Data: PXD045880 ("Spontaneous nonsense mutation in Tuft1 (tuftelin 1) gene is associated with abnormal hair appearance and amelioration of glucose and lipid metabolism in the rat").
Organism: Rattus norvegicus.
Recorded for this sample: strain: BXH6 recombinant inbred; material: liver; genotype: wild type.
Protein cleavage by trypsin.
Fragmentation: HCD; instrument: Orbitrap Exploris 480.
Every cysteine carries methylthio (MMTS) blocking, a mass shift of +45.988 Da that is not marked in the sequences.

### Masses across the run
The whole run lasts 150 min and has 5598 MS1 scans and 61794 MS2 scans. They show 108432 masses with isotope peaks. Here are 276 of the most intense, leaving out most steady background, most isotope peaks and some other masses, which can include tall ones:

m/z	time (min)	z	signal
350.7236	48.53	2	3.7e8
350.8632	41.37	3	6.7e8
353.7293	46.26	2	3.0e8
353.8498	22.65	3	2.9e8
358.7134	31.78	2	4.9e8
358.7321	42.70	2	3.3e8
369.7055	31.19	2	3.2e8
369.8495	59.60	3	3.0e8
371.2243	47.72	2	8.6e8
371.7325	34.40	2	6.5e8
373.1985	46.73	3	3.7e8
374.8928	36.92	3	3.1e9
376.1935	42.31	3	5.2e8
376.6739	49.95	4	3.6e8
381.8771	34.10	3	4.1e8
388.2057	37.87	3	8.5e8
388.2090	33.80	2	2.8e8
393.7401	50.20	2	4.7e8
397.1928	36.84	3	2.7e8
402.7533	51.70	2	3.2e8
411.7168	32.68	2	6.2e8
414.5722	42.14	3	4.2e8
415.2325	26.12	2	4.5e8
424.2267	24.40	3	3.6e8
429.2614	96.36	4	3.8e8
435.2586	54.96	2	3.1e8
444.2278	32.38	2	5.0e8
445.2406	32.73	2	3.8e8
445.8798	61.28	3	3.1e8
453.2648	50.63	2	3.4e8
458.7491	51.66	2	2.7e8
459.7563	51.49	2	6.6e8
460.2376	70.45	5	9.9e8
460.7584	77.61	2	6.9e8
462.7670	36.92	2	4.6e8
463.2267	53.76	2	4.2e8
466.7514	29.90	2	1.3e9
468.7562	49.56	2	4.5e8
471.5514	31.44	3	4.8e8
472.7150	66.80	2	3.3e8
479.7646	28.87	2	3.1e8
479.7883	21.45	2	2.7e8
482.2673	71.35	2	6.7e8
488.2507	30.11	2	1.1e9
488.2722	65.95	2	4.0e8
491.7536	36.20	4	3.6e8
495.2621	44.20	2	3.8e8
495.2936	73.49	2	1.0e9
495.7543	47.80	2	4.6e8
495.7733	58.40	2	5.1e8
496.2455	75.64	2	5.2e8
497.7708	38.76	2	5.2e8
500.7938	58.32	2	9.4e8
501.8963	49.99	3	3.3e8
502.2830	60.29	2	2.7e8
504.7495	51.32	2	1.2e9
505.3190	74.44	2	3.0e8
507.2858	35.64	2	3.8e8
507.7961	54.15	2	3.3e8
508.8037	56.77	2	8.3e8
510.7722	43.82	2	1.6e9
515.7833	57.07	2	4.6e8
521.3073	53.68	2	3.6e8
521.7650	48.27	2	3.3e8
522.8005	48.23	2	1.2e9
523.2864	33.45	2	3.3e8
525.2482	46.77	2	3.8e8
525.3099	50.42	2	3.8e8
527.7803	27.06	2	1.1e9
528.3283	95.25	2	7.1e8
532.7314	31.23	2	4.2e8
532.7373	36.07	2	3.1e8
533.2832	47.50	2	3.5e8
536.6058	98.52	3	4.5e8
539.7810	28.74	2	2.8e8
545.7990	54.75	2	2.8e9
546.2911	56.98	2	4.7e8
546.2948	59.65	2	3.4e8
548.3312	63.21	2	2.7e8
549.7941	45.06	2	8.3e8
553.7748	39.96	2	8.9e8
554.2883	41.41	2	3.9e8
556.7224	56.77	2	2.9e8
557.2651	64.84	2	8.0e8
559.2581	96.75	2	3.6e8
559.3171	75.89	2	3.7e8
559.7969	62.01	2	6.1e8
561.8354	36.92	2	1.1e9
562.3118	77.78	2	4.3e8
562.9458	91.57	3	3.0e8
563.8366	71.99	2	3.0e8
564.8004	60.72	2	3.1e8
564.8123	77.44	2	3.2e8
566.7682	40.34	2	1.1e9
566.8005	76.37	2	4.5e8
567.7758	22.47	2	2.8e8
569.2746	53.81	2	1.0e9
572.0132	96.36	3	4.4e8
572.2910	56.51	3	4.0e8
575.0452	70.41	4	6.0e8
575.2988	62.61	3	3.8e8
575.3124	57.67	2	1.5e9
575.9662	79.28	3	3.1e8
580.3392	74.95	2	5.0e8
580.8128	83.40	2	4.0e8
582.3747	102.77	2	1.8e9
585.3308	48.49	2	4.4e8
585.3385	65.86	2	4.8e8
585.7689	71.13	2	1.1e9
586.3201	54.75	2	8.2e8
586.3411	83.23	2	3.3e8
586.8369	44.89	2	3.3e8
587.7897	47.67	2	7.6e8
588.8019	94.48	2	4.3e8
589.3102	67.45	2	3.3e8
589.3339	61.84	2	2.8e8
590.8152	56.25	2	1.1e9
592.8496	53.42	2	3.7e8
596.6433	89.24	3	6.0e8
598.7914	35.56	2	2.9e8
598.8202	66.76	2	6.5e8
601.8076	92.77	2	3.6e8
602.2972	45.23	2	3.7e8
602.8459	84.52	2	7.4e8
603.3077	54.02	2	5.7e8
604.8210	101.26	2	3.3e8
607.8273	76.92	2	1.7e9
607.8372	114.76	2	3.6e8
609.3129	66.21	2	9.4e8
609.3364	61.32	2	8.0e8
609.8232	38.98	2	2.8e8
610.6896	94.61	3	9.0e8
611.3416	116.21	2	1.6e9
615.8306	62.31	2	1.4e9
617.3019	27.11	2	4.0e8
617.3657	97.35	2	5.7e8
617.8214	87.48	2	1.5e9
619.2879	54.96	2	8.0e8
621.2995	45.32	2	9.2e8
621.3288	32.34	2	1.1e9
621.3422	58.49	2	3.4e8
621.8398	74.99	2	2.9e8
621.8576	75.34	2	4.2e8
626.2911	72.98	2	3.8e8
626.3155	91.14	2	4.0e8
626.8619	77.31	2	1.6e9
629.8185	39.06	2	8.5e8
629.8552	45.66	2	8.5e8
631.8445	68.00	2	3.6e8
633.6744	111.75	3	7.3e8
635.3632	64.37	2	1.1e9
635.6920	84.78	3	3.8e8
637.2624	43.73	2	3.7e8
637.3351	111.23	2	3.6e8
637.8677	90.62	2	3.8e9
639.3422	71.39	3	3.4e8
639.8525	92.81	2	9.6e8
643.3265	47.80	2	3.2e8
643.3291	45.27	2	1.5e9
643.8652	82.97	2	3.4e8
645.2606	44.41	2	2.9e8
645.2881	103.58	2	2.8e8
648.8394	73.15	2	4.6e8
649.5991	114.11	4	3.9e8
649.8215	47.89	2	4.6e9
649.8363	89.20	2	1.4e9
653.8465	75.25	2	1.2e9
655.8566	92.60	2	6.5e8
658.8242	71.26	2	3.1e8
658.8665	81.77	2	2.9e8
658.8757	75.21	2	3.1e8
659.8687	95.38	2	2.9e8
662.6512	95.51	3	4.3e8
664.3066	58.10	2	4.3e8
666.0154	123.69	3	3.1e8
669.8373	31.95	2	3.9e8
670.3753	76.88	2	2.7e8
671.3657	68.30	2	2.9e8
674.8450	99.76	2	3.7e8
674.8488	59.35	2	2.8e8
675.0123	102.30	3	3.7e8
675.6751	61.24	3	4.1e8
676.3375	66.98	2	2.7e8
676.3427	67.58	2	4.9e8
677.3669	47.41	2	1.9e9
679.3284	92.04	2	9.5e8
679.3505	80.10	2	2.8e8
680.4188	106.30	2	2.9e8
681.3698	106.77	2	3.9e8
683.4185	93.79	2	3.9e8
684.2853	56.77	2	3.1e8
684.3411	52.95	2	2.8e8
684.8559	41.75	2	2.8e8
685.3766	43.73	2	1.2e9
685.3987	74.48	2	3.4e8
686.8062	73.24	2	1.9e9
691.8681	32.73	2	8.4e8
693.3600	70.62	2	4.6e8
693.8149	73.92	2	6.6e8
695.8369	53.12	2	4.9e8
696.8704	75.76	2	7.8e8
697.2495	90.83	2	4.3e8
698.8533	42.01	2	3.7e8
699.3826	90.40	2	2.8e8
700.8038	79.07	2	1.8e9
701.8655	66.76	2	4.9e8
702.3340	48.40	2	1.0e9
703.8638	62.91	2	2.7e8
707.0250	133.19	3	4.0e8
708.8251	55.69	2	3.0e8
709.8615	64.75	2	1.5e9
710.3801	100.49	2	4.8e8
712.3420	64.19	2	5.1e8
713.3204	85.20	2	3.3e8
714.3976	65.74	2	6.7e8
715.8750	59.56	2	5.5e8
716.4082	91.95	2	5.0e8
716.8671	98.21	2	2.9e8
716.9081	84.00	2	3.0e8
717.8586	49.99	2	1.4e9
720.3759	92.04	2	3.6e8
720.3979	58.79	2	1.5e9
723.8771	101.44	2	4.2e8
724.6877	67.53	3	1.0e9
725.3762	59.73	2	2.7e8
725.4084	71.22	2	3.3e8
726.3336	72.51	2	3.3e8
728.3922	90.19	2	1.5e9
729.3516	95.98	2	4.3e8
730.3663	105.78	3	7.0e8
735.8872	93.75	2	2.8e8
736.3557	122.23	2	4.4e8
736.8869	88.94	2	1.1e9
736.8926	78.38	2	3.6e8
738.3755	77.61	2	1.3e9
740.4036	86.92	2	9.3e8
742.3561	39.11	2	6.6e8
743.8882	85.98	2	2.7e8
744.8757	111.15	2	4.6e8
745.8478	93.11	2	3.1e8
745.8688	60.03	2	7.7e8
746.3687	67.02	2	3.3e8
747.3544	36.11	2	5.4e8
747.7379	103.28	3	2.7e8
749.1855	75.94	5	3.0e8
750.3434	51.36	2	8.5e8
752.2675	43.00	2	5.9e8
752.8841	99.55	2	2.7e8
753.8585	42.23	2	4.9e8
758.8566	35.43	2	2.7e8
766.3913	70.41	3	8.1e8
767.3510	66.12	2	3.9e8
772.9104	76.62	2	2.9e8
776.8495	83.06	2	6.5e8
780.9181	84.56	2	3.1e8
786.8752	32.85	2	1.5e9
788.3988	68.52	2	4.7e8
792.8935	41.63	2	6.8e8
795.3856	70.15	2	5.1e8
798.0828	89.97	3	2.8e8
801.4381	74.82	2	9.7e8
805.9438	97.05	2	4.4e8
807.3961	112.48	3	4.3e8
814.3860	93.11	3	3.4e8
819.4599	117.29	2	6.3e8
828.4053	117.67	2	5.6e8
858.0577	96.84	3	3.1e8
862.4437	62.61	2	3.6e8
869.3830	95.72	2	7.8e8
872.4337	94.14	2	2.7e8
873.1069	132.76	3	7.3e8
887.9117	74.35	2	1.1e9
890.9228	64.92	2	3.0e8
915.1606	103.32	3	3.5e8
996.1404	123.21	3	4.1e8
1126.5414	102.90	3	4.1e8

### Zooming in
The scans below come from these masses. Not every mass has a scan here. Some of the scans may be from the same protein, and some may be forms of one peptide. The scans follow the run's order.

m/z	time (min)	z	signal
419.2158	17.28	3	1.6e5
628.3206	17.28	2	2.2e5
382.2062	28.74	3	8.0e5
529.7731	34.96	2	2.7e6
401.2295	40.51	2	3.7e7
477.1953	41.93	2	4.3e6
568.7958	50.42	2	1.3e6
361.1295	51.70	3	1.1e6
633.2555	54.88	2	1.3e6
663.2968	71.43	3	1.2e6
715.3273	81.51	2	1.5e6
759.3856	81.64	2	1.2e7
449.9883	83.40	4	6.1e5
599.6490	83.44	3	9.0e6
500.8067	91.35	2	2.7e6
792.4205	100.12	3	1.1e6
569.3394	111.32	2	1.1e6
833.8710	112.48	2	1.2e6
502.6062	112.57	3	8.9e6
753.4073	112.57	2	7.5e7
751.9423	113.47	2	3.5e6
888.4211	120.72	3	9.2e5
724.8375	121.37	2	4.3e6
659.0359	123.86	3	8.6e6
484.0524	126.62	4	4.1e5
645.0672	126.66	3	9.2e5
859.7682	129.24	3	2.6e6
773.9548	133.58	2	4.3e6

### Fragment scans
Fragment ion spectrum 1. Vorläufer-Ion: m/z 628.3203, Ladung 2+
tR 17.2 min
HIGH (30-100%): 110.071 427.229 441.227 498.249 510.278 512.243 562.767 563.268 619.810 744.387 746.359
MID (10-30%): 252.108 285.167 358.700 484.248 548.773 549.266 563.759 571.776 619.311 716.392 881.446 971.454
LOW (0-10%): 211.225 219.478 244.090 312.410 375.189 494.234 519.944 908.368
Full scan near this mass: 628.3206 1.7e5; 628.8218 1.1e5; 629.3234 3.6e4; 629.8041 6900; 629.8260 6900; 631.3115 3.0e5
Interpreted peaks: y3 +NEL at 375.189 | y4 +H at 512.243 | y6 +PH at 746.359 | b2 +RQ at 285.167 | b4 +PQ at 510.278 | b6 +PH at 744.387 | b7 +H at 881.446 | b7^2+ at 441.227 | b8^2+ +N at 498.249 | b9^2+ +E at 562.767 | y4-18 at 494.234 | a6 at 716.392 | precursor-18^2+ at 619.311 | precursor-17^2+ at 619.810 | int(NE) at 244.090 | int(HN) at 252.108 | Imm-H at 110.071 | b9^2+ M+1 at 563.268
Candidates:
1. RQPQPHHNEL (prob. 99%)

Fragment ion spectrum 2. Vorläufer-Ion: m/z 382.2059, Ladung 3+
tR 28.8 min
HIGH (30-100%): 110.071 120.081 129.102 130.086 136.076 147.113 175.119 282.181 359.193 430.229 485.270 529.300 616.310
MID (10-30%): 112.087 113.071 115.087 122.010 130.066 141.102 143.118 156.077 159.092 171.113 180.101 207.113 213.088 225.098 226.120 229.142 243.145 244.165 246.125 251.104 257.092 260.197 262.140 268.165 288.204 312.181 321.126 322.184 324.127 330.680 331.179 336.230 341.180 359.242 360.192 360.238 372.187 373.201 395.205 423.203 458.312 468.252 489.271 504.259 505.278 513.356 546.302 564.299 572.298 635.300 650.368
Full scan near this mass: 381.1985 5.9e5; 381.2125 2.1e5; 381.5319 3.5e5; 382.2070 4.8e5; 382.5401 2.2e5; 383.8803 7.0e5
Interpreted peaks: y1 +K at 147.113 | y2 +D at 262.140 | y3 +P at 359.193 | y3^2+ at 180.101 | y4 +A at 430.229 | y5 +V at 529.300 | b2 +KN at 243.145 | b3 +E at 372.187 | b4 +I at 485.270 | b5 +M at 616.310 | y1-18 at 129.102 | y1-17 at 130.086 | y3-18 at 341.180 | b2-17 at 226.120 | b2-18^2+ at 113.071 | b4-17 at 468.252 | int(VAP) at 268.165
Candidates:
1. KNEIMVAPDK (prob. 99%)

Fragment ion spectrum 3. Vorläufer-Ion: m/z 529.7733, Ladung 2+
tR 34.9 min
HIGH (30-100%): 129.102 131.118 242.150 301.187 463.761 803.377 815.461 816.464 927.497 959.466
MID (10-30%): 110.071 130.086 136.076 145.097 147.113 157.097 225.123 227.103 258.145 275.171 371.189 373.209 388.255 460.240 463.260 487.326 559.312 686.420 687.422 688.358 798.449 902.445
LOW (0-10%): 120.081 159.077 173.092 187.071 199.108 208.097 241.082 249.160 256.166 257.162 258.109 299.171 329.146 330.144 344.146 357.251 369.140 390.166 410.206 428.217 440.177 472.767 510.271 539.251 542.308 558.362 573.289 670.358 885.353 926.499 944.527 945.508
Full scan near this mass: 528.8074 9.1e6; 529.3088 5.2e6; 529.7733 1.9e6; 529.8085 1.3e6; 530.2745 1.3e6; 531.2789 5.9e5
Interpreted peaks: y1 +K at 147.113 | y3 +PE at 373.209 | y4 +S at 460.240 | y5 +V at 559.312 | y7 +DE at 803.377 | y8 +V at 902.445 | y9 +G at 959.466 | b2 +VG at 157.097 | b3 +V at 256.166 | b4 +D at 371.189 | y1-17 at 130.086 | y2-18 at 258.145 | a2 at 129.102 | int(VDE) at 344.146
Candidates:
1. VGVDEVSPEK (prob. 99%)
Probable co-eluting peptide: IQEGAAVLQK, charge 2, m/z 528.81; its peaks: b2 at 242.150 | y2 at 275.171 | y3 at 388.255 | b4 at 428.217 | y4 at 487.326 | y5 at 558.362 | y7 at 686.420 | y8 at 815.461

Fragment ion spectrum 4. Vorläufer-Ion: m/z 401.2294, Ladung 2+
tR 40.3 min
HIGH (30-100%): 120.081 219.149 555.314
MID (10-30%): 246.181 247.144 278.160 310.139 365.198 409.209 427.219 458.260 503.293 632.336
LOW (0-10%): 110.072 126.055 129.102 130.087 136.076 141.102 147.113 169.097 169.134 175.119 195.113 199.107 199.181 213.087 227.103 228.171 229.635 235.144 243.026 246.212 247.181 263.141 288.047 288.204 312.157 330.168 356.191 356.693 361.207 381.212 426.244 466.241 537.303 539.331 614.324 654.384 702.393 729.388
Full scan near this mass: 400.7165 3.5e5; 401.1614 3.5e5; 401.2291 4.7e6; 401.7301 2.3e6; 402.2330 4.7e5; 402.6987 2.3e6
Interpreted peaks: y1 +K at 147.113 | y2 +V at 246.181 | y3 +D at 361.207 | y4 +P at 458.260 | y4^2+ at 229.635 | y5 +P at 555.314 | y5^2+ at 278.160 | y6 +V at 654.384 | b2 +FV at 247.144 | y1-18 at 129.102 | y1-17 at 130.087 | y2-18 at 228.171 | y5-18 at 537.303 | a2 at 219.149 | int(PP) at 195.113 | int(PD) at 213.087 | int(PPD) at 310.139 | int(PDV) at 312.157 | int(VPPD) at 409.209 | Imm-F at 120.081
Candidates:
1. FVPPDVK (prob. 99%)

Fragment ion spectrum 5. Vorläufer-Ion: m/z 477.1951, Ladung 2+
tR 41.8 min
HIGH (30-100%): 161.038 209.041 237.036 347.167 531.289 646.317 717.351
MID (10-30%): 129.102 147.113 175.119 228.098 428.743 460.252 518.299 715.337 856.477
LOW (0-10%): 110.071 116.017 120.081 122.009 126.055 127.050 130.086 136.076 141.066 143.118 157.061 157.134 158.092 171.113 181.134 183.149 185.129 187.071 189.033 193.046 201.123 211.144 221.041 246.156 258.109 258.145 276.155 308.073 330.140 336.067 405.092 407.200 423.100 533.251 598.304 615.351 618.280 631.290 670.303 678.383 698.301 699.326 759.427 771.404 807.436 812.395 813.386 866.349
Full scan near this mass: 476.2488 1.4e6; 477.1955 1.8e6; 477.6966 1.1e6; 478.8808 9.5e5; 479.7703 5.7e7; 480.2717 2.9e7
Interpreted peaks: y1 +R at 175.119 | y3 +GD at 347.167 | y4 +L at 460.252 | y5 +A at 531.289 | y6 +D at 646.317 | y7 +A at 717.351 | y8 +C at 866.349 | b2 +SC at 237.036 | b3 +A at 308.073 | b4 +D at 423.100 | y1-17 at 158.092 | y3-17 at 330.140 | b4-18 at 405.092 | a2 at 209.041 | int(LG-28) at 143.118 | int(AL-28) at 157.134 | int(LG) at 171.113 | int(AL) at 185.129 | int(AD) at 187.071 | int(CA-28) at 193.046 | int(CA) at 221.041 | int(ADA) at 258.109 | int(CAD) at 336.067
Candidates:
1. SCADALGDR (prob. 99%)

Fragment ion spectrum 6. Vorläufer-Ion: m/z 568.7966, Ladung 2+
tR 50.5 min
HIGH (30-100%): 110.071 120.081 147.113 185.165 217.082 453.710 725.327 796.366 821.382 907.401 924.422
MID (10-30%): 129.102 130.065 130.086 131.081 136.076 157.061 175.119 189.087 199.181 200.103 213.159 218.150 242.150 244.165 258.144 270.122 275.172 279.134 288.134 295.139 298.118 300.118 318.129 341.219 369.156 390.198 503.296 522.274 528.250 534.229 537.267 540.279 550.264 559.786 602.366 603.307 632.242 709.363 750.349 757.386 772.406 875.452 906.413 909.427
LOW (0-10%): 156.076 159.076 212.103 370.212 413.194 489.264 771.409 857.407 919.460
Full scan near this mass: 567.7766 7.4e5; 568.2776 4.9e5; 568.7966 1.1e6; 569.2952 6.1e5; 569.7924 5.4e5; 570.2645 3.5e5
Interpreted peaks: y1 +K at 147.113 | y2 +Q at 275.172 | y3 +D at 390.198 | y4 +F at 537.267 | y6 +GM at 725.327 | y7 +A at 796.366 | y8 +Q at 924.422 | b2 +VI at 213.159 | b3 +Q at 341.219 | y1-18 at 129.102 | y1-17 at 130.086 | y2-17 at 258.144 | y8-18 at 906.413 | y8-17 at 907.401 | y8-18^2+ at 453.710 | a2 at 185.165 | precursor-18^2+ at 559.786 | int(QA) at 200.103 | int(IQ) at 242.150 | Imm-F at 120.081
Candidates:
1. VIQAGMFDQK (prob. 99%)

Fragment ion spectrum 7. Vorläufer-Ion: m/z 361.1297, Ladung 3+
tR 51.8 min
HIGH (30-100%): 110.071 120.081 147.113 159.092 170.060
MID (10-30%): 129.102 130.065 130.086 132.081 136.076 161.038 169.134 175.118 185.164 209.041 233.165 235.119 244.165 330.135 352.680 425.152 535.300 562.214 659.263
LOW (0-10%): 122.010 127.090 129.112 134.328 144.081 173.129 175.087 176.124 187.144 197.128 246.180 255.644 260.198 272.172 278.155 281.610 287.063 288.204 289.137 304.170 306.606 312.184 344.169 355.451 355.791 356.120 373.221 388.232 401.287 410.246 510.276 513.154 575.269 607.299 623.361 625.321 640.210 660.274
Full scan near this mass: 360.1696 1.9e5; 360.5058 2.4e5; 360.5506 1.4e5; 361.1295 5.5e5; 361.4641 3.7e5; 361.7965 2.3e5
Interpreted peaks: y1 +K at 147.113 | y3 +CE at 425.152 | y4 +H at 562.214 | y4^2+ at 281.610 | y5 +P at 659.263 | y5^2+ at 330.135 | y1-18 at 129.102 | y1-17 at 130.086 | precursor-17^3+ at 355.451 | Imm-H at 110.071 | Imm-W at 159.092
Candidates:
1. WSCPHCEK (prob. 95%)

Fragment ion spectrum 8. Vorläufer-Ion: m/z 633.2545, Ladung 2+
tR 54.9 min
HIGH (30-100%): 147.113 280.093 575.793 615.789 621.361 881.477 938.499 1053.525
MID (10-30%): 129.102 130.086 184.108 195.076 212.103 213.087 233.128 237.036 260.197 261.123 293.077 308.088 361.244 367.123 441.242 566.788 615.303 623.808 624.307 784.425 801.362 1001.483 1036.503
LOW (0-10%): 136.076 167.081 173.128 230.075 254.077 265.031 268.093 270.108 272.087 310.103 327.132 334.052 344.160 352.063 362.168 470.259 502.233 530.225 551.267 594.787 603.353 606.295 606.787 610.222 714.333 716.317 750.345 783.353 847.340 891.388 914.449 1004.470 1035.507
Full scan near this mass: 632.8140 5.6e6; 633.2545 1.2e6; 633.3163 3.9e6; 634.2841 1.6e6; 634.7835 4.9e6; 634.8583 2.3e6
Interpreted peaks: y1 +K at 147.113 | y5 at 551.267 | y6 +Y at 714.333 | y7 +S at 801.362 | y8 +L at 914.449 | y9 +S at 1001.483 | b2 +DC at 265.031 | b3 +S at 352.063 | y1-18 at 129.102 | y1-17 at 130.086 | y7-18 at 783.353 | b3-18 at 334.052 | a2 at 237.036 | Imm-Y at 136.076
Candidates:
1. DCSLSYTSESK (prob. 90%)

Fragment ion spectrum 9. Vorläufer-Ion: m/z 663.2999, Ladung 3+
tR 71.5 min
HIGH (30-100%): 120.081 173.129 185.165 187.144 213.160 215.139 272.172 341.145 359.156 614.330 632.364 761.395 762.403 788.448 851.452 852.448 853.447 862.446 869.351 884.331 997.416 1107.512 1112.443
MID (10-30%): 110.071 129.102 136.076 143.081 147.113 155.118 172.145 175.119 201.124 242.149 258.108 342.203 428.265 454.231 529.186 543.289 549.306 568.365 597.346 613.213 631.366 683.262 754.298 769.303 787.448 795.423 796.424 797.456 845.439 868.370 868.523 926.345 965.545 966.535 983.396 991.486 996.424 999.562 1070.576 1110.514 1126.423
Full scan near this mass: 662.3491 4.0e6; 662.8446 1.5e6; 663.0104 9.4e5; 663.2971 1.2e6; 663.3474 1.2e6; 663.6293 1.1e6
Interpreted peaks: y1 +R at 175.119 | y2 +P at 272.172 | y4 +GV at 428.265 | y5 +D at 543.289 | y6 +A at 614.330 | y7 +F at 761.395 | y8 +T at 862.446 | y9 +E at 991.486 | y17^2+ at 869.351 | b4 at 529.186 | b6 +PG at 683.262 | b7 +A at 754.298 | b9 +DG at 926.345 | b11 +AE at 1126.423 | int(GAE) at 258.108 | int(PGAD) at 341.145 | int(GAET) at 359.156 | Imm-H at 110.071 | Imm-F at 120.081
Candidates:
1. HLCEPGADGAETFADGVPR (prob. 90%)

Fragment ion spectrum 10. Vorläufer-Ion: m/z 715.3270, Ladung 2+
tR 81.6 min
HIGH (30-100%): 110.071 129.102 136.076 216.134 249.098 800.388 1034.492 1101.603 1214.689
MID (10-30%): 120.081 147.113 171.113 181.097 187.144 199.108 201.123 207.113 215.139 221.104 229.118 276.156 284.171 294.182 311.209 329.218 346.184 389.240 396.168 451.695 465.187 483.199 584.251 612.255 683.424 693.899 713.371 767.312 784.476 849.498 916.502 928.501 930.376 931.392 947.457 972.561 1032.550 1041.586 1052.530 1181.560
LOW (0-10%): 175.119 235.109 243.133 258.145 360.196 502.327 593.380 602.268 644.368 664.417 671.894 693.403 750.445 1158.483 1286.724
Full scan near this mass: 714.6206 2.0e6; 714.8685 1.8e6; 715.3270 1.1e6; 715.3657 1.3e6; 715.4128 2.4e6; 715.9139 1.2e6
Interpreted peaks: y1 +R at 175.119 | y3 +GN at 346.184 | y7 at 800.388 | y8 +F at 947.457 | y9 +S at 1034.492 | y10 +F at 1181.560 | b2 +(-17.03)-QH at 249.098 | b3 +F at 396.168 | b4 +S at 483.199 | b4-18 at 465.187 | b5-18 at 612.255 | a2 at 221.104 | Imm-H at 110.071 | Imm-F at 120.081
Candidates:
1. (-17.03)-QHFSFPLEDGNR (prob. 99%)
Probable co-eluting peptide: SKLEDEILLLEK, charge 2, m/z 715.41; its peaks: y1 at 147.113 | b2 at 216.134 | y2 at 276.156 | b3 at 329.218 | y3 at 389.240 | y4 at 502.327 | b8 at 928.501 | y8 at 972.561 | b9 at 1041.586 | y9 at 1101.603 | y10 at 1214.689

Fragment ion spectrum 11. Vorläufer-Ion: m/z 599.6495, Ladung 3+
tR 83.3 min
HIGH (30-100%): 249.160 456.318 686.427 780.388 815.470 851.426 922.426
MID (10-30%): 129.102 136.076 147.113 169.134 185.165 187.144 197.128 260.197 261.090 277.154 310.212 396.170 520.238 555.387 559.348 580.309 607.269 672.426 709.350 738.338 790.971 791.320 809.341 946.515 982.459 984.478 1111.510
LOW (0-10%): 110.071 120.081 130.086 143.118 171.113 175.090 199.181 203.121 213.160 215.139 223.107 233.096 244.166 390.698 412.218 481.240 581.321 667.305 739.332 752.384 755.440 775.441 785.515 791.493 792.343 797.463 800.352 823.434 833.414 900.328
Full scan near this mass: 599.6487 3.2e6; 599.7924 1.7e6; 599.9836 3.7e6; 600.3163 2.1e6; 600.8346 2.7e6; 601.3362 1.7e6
Interpreted peaks: y1 +K at 147.113 | y2 +L at 260.197 | y4 +PV at 456.318 | y5 +V at 555.387 | y6 +M at 686.427 | y7 +E at 815.470 | y8 +M at 946.515 | b2 +IT at 215.139 | b4 +EH at 481.240 | b5 +V at 580.309 | b6 +E at 709.350 | b7 +A at 780.388 | b7^2+ at 390.698 | b8 +A at 851.426 | b9 +M at 982.459 | b10 +E at 1111.510 | y1-18 at 129.102 | y1-17 at 130.086 | y7-18 at 797.463 | b2-18 at 197.128 | b8-18 at 833.414 | a2 at 187.144 | a8 at 823.434 | int(VL-28) at 185.165 | int(VL) at 213.160 | int(ME-28) at 233.096 | int(ME) at 261.090 | int(PVL) at 310.212 | Imm-H at 110.071
Candidates:
1. ITEHVEAAMEMVPVLK (prob. 99%)

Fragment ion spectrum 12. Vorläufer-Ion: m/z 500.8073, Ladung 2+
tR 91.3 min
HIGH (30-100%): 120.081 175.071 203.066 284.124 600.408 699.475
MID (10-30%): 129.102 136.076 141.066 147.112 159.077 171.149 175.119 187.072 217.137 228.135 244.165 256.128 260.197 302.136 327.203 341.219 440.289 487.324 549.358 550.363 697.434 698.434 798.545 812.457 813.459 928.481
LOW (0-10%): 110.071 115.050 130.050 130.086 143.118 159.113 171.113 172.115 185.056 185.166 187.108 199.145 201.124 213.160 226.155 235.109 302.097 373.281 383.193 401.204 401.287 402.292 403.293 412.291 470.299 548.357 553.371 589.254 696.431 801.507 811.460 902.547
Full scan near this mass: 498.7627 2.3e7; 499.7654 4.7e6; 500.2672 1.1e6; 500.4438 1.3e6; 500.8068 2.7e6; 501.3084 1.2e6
Interpreted peaks: y1 +K at 147.112 | y2 +L at 260.197 | y3 +L at 373.281 | y4 +N at 487.324 | y4^2+ at 244.165 | y5 +L at 600.408 | y6 +V at 699.475 | y7 +V at 798.545 | b2 +DS at 203.066 | b3 +V at 302.136 | b4 +V at 401.204 | y1-18 at 129.102 | y1-17 at 130.086 | y4-17 at 470.299 | b2-18 at 185.056 | b3-18 at 284.124 | b4-18 at 383.193 | a2 at 175.071 | int(SV-28) at 159.113 | int(VV-28) at 171.149 | int(VL-28) at 185.166 | int(SV) at 187.108 | int(VV) at 199.145 | int(VL) at 213.160 | int(LN) at 228.135 | int(VLN) at 327.203 | int(LNL) at 341.219 | int(VLNL) at 440.289
Candidates:
1. DSVVLNLLK (prob. 99%)

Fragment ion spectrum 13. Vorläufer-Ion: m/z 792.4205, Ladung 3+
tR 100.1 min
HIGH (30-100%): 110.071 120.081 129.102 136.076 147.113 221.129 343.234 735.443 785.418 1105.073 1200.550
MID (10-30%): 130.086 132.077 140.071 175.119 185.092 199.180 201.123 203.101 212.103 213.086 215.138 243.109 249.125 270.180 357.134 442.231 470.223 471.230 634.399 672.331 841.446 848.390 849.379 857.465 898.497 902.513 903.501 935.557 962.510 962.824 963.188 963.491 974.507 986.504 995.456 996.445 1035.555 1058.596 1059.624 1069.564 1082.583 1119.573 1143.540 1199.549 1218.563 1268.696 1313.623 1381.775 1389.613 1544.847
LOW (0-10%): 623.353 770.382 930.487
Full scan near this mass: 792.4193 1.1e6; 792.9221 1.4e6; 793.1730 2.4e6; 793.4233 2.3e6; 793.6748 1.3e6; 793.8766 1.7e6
Interpreted peaks: y1 +K at 147.113 | y8 at 902.513 | y10 +GV at 1058.596 | b6 at 672.331 | b7 +I at 785.418 | b8 +I at 898.497 | b11 +GGG at 1069.564 | b12 +C at 1218.563 | y1-18 at 129.102 | y1-17 at 130.086 | y2-17 at 201.123 | b12-18 at 1200.550 | Imm-H at 110.071 | Imm-Y at 136.076
Candidates:
1. DRAETVIIGGGCVGVSLAYHLAK (prob. 90%)
Probable co-eluting peptide: LGVLGFFSTGDQNAR, charge 2, m/z 791.41; its peaks: y1 at 175.119 | b3 at 270.180 | y8 at 848.390 | y9 at 995.456 | y11 at 1199.549

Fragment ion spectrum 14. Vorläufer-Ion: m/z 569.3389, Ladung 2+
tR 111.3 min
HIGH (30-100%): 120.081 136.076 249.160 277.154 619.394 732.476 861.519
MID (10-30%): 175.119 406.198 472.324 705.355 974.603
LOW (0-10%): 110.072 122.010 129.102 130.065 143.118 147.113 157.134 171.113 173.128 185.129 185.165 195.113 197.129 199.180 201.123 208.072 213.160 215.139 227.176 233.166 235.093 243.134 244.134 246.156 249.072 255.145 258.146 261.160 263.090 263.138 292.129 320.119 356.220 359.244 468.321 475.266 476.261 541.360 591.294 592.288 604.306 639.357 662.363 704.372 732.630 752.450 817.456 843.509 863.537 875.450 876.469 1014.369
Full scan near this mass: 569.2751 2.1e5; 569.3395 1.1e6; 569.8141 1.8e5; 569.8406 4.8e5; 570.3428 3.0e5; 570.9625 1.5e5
Interpreted peaks: y1 +R at 175.119 | y2 +A at 246.156 | y3 +L at 359.244 | y4 +L at 472.324 | y5 +F at 619.394 | y6 +L at 732.476 | y7 +E at 861.519 | y8 +L at 974.603 | b2 +YL at 277.154 | b3 +E at 406.198 | y7-18 at 843.509 | a2 at 249.160 | int(LA-28) at 157.134 | int(LA) at 185.129 | int(LL-28) at 199.180 | int(LE-28) at 215.139 | int(LL) at 227.176 | int(LF-28) at 233.166 | int(LE) at 243.134 | int(LF) at 261.160 | int(LEL) at 356.220 | Imm-F at 120.081 | Imm-Y at 136.076
Candidates:
1. YLELFLLAR (prob. 99%)

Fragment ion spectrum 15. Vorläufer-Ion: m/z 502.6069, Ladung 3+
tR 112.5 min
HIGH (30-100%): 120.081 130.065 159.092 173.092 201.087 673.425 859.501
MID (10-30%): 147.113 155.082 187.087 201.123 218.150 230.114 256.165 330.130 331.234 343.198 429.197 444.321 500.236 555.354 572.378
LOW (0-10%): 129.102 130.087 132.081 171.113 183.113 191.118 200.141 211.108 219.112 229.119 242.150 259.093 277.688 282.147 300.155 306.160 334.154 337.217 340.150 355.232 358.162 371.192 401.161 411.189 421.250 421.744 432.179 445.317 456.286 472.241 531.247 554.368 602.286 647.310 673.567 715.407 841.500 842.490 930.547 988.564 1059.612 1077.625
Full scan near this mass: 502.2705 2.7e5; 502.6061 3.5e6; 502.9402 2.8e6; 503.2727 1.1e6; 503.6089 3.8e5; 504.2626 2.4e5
Interpreted peaks: y1 +K at 147.113 | y2 +A at 218.150 | y3 +L at 331.234 | y4 +L at 444.321 | y5 +Q at 572.378 | y6 +T at 673.425 | y6^2+ at 337.217 | y7 +W at 859.501 | b2 +AE at 201.087 | b3 +E at 330.130 | b4 +V at 429.197 | b5 +A at 500.236 | b6 +F at 647.310 | y1-18 at 129.102 | y1-17 at 130.087 | y2-18 at 200.141 | y2-17 at 201.123 | y5-17 at 555.354 | y7-18 at 841.500 | y7-18^2+ at 421.250 | y7-17^2+ at 421.744 | y8-18 at 988.564 | b4-18 at 411.189 | a2 at 173.092 | a5 at 472.241 | int(VA) at 171.113 | int(AF-28) at 191.118 | int(EV-18) at 211.108 | int(AF) at 219.112 | int(EV) at 229.119 | int(TQ) at 230.114 | int(QL) at 242.150 | int(EE) at 259.093 | int(EVA-18) at 282.147 | int(EVA) at 300.155 | int(FW-28) at 306.160 | int(FW) at 334.154 | int(EEV-18) at 340.150 | int(TQL) at 343.198 | int(QLL) at 355.232 | int(EEV) at 358.162 | Imm-F at 120.081 | Imm-W at 159.092
Candidates:
1. AEEVAFWTQLLAK (prob. 99%)

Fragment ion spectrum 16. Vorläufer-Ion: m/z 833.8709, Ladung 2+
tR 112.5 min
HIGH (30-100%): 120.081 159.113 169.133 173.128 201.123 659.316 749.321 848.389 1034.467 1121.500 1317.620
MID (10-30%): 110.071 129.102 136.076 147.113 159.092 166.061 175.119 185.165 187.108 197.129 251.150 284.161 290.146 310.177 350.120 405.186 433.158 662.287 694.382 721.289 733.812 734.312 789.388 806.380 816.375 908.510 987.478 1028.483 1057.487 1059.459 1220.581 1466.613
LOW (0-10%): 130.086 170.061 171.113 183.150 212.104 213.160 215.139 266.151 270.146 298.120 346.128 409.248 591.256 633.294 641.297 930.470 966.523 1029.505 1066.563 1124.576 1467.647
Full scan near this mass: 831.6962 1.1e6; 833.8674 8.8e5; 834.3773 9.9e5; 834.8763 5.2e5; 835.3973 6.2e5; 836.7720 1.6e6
Interpreted peaks: y1 +R at 175.119 | y2 +D at 290.146 | y4 +WD at 591.256 | y5 +A at 662.287 | y6 +S at 749.321 | y7 +V at 848.389 | y8 +W at 1034.467 | y9 +S at 1121.500 | y11 +PV at 1317.620 | y11^2+ at 659.316 | y12 +C at 1466.613 | y12^2+ at 733.812 | b2 +SL at 201.123 | b3 +C at 350.120 | a2 at 173.128 | int(VS-28) at 159.113 | int(PV-28) at 169.133 | int(VS) at 187.108 | int(PV) at 197.129 | int(PVS-18) at 266.151 | int(PVS) at 284.161 | int(CPV) at 346.128 | int(CPVS) at 433.158 | Imm-W at 159.092 | y12^2+ M+1 at 734.312
Candidates:
1. SLCPVSWVSAWDDR (prob. 99%)

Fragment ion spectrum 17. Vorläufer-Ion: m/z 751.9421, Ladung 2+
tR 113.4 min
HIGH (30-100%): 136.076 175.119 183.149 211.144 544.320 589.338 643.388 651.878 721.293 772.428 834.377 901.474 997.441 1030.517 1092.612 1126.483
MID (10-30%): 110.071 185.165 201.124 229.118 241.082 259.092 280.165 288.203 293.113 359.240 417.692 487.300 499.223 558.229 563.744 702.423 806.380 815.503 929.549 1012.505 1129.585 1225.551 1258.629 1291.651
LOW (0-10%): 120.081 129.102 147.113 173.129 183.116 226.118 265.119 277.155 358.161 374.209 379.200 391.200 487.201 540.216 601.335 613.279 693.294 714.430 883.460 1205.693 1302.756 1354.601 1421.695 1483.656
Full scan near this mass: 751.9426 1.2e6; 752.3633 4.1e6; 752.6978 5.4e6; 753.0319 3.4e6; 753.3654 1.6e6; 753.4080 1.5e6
Interpreted peaks: y1 +K at 147.113 | y3 +TM at 379.200 | y5 +PL at 589.338 | y6 +I at 702.423 | y7 +L at 815.503 | y8 +N at 929.549 | y9 +Y at 1092.612 | y10 +I at 1205.693 | y11 +P at 1302.756 | y11^2+ at 651.878 | b2 +LS at 201.124 | y1-18 at 129.102 | b3-18 at 280.165 | a2 at 173.129 | int(PIY) at 374.209 | int(IYN) at 391.200 | int(PIYNL) at 601.335 | Imm-Y at 136.076
Candidates:
1. LSPIYNLIPLTMK (prob. 99%)

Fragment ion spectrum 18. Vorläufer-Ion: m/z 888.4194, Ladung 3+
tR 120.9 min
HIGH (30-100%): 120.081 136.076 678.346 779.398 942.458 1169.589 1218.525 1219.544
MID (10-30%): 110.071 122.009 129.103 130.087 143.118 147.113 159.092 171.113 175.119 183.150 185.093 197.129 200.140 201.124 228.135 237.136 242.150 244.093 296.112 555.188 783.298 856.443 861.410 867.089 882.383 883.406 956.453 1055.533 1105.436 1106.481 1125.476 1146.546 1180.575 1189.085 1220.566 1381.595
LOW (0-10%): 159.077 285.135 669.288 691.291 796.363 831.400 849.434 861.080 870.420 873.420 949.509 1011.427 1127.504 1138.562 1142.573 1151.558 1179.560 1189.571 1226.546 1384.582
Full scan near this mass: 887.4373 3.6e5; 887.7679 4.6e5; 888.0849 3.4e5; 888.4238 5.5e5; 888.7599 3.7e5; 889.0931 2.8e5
Interpreted peaks: y1 +K at 147.113 | y6 at 678.346 | y7 +T at 779.398 | y8 +Y at 942.458 | y9 +I at 1055.533 | y10 +N at 1169.589 | b2 +VH at 237.136 | b8 at 956.453 | b9 +C at 1105.436 | b10 +L at 1218.525 | b11 +Y at 1381.595 | b11^2+ at 691.291 | b14^2+ +LNI at 861.410 | y1-18 at 129.103 | y1-17 at 130.087 | y10-18 at 1151.558 | b13-17^2+ at 796.363 | int(LN-28) at 200.140 | int(LN) at 228.135 | int(LQ) at 242.150 | Imm-H at 110.071 | Imm-F at 120.081 | Imm-Y at 136.076
Candidates:
1. VHLQFSEDCLYLNIYTPADFTK (prob. 99%)

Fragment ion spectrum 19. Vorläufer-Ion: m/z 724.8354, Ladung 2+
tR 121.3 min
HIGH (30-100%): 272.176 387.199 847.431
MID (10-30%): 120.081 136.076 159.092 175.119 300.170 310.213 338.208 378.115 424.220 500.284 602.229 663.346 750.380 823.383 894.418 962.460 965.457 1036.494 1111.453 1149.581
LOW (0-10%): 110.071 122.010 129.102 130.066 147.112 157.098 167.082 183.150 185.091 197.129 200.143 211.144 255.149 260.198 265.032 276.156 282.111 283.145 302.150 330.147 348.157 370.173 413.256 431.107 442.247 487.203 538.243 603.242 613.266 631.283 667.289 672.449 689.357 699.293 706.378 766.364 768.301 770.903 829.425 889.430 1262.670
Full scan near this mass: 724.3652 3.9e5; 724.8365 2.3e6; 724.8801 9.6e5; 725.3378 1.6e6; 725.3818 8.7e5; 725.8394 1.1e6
Interpreted peaks: y1 +R at 175.119 | y3 +PD at 387.199 | y4 +I at 500.284 | y5 +Y at 663.346 | y6 +S at 750.380 | y7 +P at 847.431 | y7^2+ at 424.220 | y8 +D at 962.460 | y9 +C at 1111.453 | b3 +(-17.03)-QLI at 338.208 | b4 +C at 487.203 | b5 +D at 602.229 | y3-17 at 370.173 | y7-18 at 829.425 | b7-18 at 768.301 | a2 at 197.129 | a3 at 310.213 | int(PS-28) at 157.098 | int(PS-18) at 167.082 | int(IP-28) at 183.150 | int(PS) at 185.091 | int(IP) at 211.144 | int(CD) at 265.032 | int(PSY-18) at 330.147 | int(PSY) at 348.157 | int(ICD) at 378.115 | Imm-Y at 136.076
Candidates:
1. (-17.03)-QLICDPSYIPDR (prob. 99%)
Probable co-eluting peptide: WLLAAAGVEFDEK, charge 2, m/z 724.88; its peaks: y1 at 147.112 | y2 at 276.156 | b2 at 300.170 | b3 at 413.256 | y5 at 667.289 | y6 at 766.364 | y7 at 823.383 | y8 at 894.418 | y9 at 965.457 | y10 at 1036.494 | y11 at 1149.581 | y12 at 1262.670

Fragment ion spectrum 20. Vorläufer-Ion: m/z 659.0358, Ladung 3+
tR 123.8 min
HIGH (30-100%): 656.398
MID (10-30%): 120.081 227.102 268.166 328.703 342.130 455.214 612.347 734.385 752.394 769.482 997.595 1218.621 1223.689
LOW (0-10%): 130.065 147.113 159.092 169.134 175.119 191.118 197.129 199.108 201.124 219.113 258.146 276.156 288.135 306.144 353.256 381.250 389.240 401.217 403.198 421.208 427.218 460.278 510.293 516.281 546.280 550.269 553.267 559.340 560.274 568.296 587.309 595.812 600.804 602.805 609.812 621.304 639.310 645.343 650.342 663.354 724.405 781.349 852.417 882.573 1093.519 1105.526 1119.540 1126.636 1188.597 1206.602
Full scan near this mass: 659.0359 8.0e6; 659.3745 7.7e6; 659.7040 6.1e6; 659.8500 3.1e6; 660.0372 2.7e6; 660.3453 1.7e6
Interpreted peaks: y1 +K at 147.113 | y2 +E at 276.156 | y3 +I at 389.240 | y4 +A at 460.278 | y5 +V at 559.340 | y6 +P at 656.398 | y6^2+ at 328.703 | y7 +I at 769.482 | y8 +I at 882.573 | y9 +D at 997.595 | y10 +E at 1126.636 | y11 +P at 1223.689 | y11^2+ at 612.347 | b2 +FA at 219.113 | b3 +S at 306.144 | b6 +IYG at 639.310 | b7 +I at 752.394 | b10 +PED at 1093.519 | b11 +I at 1206.602 | y2-18 at 258.146 | b3-18 at 288.135 | b4-18 at 401.217 | b6-18 at 621.304 | b7-18 at 734.385 | b11-18 at 1188.597 | a2 at 191.118 | a7 at 724.405 | int(PV-28) at 169.134 | int(PV) at 197.129 | int(PE-28) at 199.108 | int(SI) at 201.124 | int(PE) at 227.102 | int(GIP) at 268.166 | int(PED) at 342.130 | int(IPVA) at 381.250 | int(SIYG) at 421.208 | int(IPED) at 455.214 | int(PVAIE) at 510.293 | int(PEDII) at 568.296 | Imm-F at 120.081
Candidates:
1. FASIYGIPEDIIPVAIEK (prob. 50%)
2. FASLYGIPEDIIPVAIEK (prob. 50%)

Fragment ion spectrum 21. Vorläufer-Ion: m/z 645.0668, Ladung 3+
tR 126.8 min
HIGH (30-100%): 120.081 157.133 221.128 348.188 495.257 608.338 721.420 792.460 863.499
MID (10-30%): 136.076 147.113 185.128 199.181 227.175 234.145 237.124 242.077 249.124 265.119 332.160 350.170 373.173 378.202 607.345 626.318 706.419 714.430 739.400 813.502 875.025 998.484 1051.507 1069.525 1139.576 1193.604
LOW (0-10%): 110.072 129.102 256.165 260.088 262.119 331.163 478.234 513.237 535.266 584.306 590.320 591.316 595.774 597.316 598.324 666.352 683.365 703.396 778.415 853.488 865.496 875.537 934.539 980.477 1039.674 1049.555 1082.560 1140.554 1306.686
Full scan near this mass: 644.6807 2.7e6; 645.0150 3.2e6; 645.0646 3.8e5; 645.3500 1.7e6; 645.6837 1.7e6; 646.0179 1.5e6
Interpreted peaks: y1 +K at 147.113 | y6 at 714.430 | y7 +V at 813.502 | y9 +LL at 1039.674 | y15^2+ at 875.025 | b2 +AI at 185.128 | b3 +A at 256.165 | y1-18 at 129.102 | a2 at 157.133 | Imm-H at 110.072 | Imm-F at 120.081
Candidates:
1. AIAFQHLLLLVGLHLFK (prob. 90%)

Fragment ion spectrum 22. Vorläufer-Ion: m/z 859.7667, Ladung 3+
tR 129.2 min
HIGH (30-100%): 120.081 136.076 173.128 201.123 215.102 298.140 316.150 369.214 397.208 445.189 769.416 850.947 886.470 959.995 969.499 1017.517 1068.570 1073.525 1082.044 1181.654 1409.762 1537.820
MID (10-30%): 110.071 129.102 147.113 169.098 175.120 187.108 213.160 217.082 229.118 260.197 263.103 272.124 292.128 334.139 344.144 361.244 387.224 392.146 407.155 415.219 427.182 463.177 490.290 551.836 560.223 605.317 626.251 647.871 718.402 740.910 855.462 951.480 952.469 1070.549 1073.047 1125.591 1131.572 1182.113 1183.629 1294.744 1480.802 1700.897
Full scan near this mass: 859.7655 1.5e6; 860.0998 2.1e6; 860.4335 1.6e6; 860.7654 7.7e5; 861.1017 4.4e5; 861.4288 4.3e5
Interpreted peaks: y1 +K at 147.113 | y2 +L at 260.197 | y3 +T at 361.244 | y4 +E at 490.290 | y5 +D at 605.317 | y6 +L at 718.402 | y7 +H at 855.462 | y8 +N at 969.499 | y9 +V at 1068.570 | y10 +L at 1181.654 | y11 +I at 1294.744 | y11^2+ at 647.871 | y12 +D at 1409.762 | y13 +A at 1480.802 | y13^2+ at 740.910 | y14 +G at 1537.820 | y14^2+ at 769.416 | y15 +Y at 1700.897 | y15^2+ at 850.947 | y16^2+ +A at 886.470 | y17^2+ +F at 959.995 | y18^2+ +D at 1017.517 | y19^2+ +E at 1082.044 | y20^2+ +V at 1131.572 | y21^2+ +T at 1182.113 | b2 +VD at 215.102 | b3 +T at 316.150 | b4 +V at 415.219 | y1-18 at 129.102 | y8-18 at 951.480 | y8-17 at 952.469 | y19-18^2+ at 1073.047 | y19-17^2+ at 1073.525 | b3-18 at 298.140 | b4-18 at 397.208 | a2 at 187.108 | a4 at 387.224 | int(TV-28) at 173.128 | int(TV) at 201.123 | int(LV) at 213.160 | int(DT) at 217.082 | int(VE) at 229.118 | int(DF) at 263.103 | int(AYG) at 292.128 | int(DFA) at 334.139 | int(VED) at 344.144 | int(EDF) at 392.146 | int(YGAD) at 407.155 | Imm-H at 110.071 | Imm-F at 120.081 | Imm-Y at 136.076
Candidates:
1. VDTVEDFAYGADILVNHLDETLK (prob. 99%)

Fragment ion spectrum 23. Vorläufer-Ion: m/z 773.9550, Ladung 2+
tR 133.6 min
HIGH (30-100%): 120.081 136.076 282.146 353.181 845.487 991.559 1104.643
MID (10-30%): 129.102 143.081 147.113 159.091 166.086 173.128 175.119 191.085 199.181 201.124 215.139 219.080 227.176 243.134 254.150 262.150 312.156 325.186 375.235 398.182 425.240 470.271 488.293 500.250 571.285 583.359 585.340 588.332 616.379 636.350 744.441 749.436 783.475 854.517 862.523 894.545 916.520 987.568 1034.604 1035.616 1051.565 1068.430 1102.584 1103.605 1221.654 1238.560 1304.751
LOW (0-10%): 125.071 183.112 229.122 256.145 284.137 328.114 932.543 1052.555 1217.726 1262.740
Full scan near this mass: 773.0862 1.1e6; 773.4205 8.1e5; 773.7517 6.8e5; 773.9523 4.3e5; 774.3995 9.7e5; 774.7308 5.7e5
Interpreted peaks: y1 +R at 175.119 | y5 at 636.350 | y6 +L at 749.436 | y7 +L at 862.523 | y8 +E at 991.559 | y9 +L at 1104.643 | y10 +I at 1217.726 | y11 +S at 1304.751 | b2 +EL at 243.134 | y7-17 at 845.487 | b3-18 at 312.156 | b4-18 at 425.240 | a2 at 215.139 | Imm-F at 120.081
Candidates:
1. ELSILELLNTVFR (prob. 90%)

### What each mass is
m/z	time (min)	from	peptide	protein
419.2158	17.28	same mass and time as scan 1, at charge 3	RQPQPHHNEL	Liver carboxylesterase B-1 (Q63010) (or a close relative)
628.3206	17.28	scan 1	RQPQPHHNEL	Liver carboxylesterase B-1 (Q63010) (or a close relative)
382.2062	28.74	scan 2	KNEIMVAPDK	Dynlrb1
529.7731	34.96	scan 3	VGVDEVSPEK	C9
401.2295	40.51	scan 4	FVPPDVK	Liver carboxylesterase B-1 (Q63010)
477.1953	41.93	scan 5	SCADALGDR	C9
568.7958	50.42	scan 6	VIQAGMFDQK	Smarca4
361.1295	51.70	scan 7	WSCPHCEK	Chd4
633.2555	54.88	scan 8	DCSLSYTSESK	Fbln1
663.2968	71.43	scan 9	HLCEPGADGAETFADGVPR	Chd4
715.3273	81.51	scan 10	(-17.03)-QHFSFPLEDGNR	Mybbp1a
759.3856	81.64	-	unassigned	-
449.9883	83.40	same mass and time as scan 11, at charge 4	ITEHVEAAMEMVPVLK	Dmgdh
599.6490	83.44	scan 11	ITEHVEAAMEMVPVLK	Dmgdh
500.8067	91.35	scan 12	DSVVLNLLK	Zw10
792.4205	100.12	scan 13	DRAETVIIGGGCVGVSLAYHLAK	Dmgdh
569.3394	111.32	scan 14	YLELFLLAR	Mybbp1a
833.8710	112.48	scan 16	SLCPVSWVSAWDDR	Cox6b1
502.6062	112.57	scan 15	AEEVAFWTQLLAK	Liver carboxylesterase B-1 (Q63010) (or a close relative)
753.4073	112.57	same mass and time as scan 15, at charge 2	AEEVAFWTQLLAK	Liver carboxylesterase B-1 (Q63010) (or a close relative)
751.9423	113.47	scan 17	LSPIYNLIPLTMK	C9
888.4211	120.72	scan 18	VHLQFSEDCLYLNIYTPADFTK	Liver carboxylesterase B-1 (Q63010)
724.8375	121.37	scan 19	(-17.03)-QLICDPSYIPDR	Gdi1
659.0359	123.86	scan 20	FASIYGIPEDIIPVAIEK (I or L uncertain)	Liver carboxylesterase B-1 (Q63010) (or a close relative)
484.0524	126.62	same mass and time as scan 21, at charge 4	AIAFQHLLLLVGLHLFK	Mybbp1a
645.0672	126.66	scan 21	AIAFQHLLLLVGLHLFK	Mybbp1a
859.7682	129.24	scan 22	VDTVEDFAYGADILVNHLDETLK	Lrat
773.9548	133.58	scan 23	ELSILELLNTVFR	Mybbp1a

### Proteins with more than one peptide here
- Scans 1, 4, 15, 18 and 20: 5 peptides of Liver carboxylesterase B-1 (Q63010). These scans cover residues 108-129, 364-370, 383-400 and 539-561 of its 561 residues. 3 of the peptides could also come from a close relative.
- Scans 3, 5 and 17: 3 peptides of Complement component C9 (C9, Q62930). These scans cover residues 75-83, 251-260 and 482-494 of its 554 residues.
- Scans 7 and 9: 2 peptides of Chromodomain-helicase-DNA-binding protein 4 (Chd4, E9PU01). These scans cover residues 409-416 and 1466-1484 of its 1928 residues.
- Scans 10, 14, 21 and 23: 4 peptides of Myb-binding protein 1A (Mybbp1a, O35821). These scans cover residues 212-220, 497-508, 590-606 and 1081-1093 of its 1344 residues.
- Scans 11 and 13: 2 peptides of Dimethylglycine dehydrogenase, mitochondrial (Dmgdh, Q63342). These scans cover residues 41-63 and 338-353 of its 857 residues.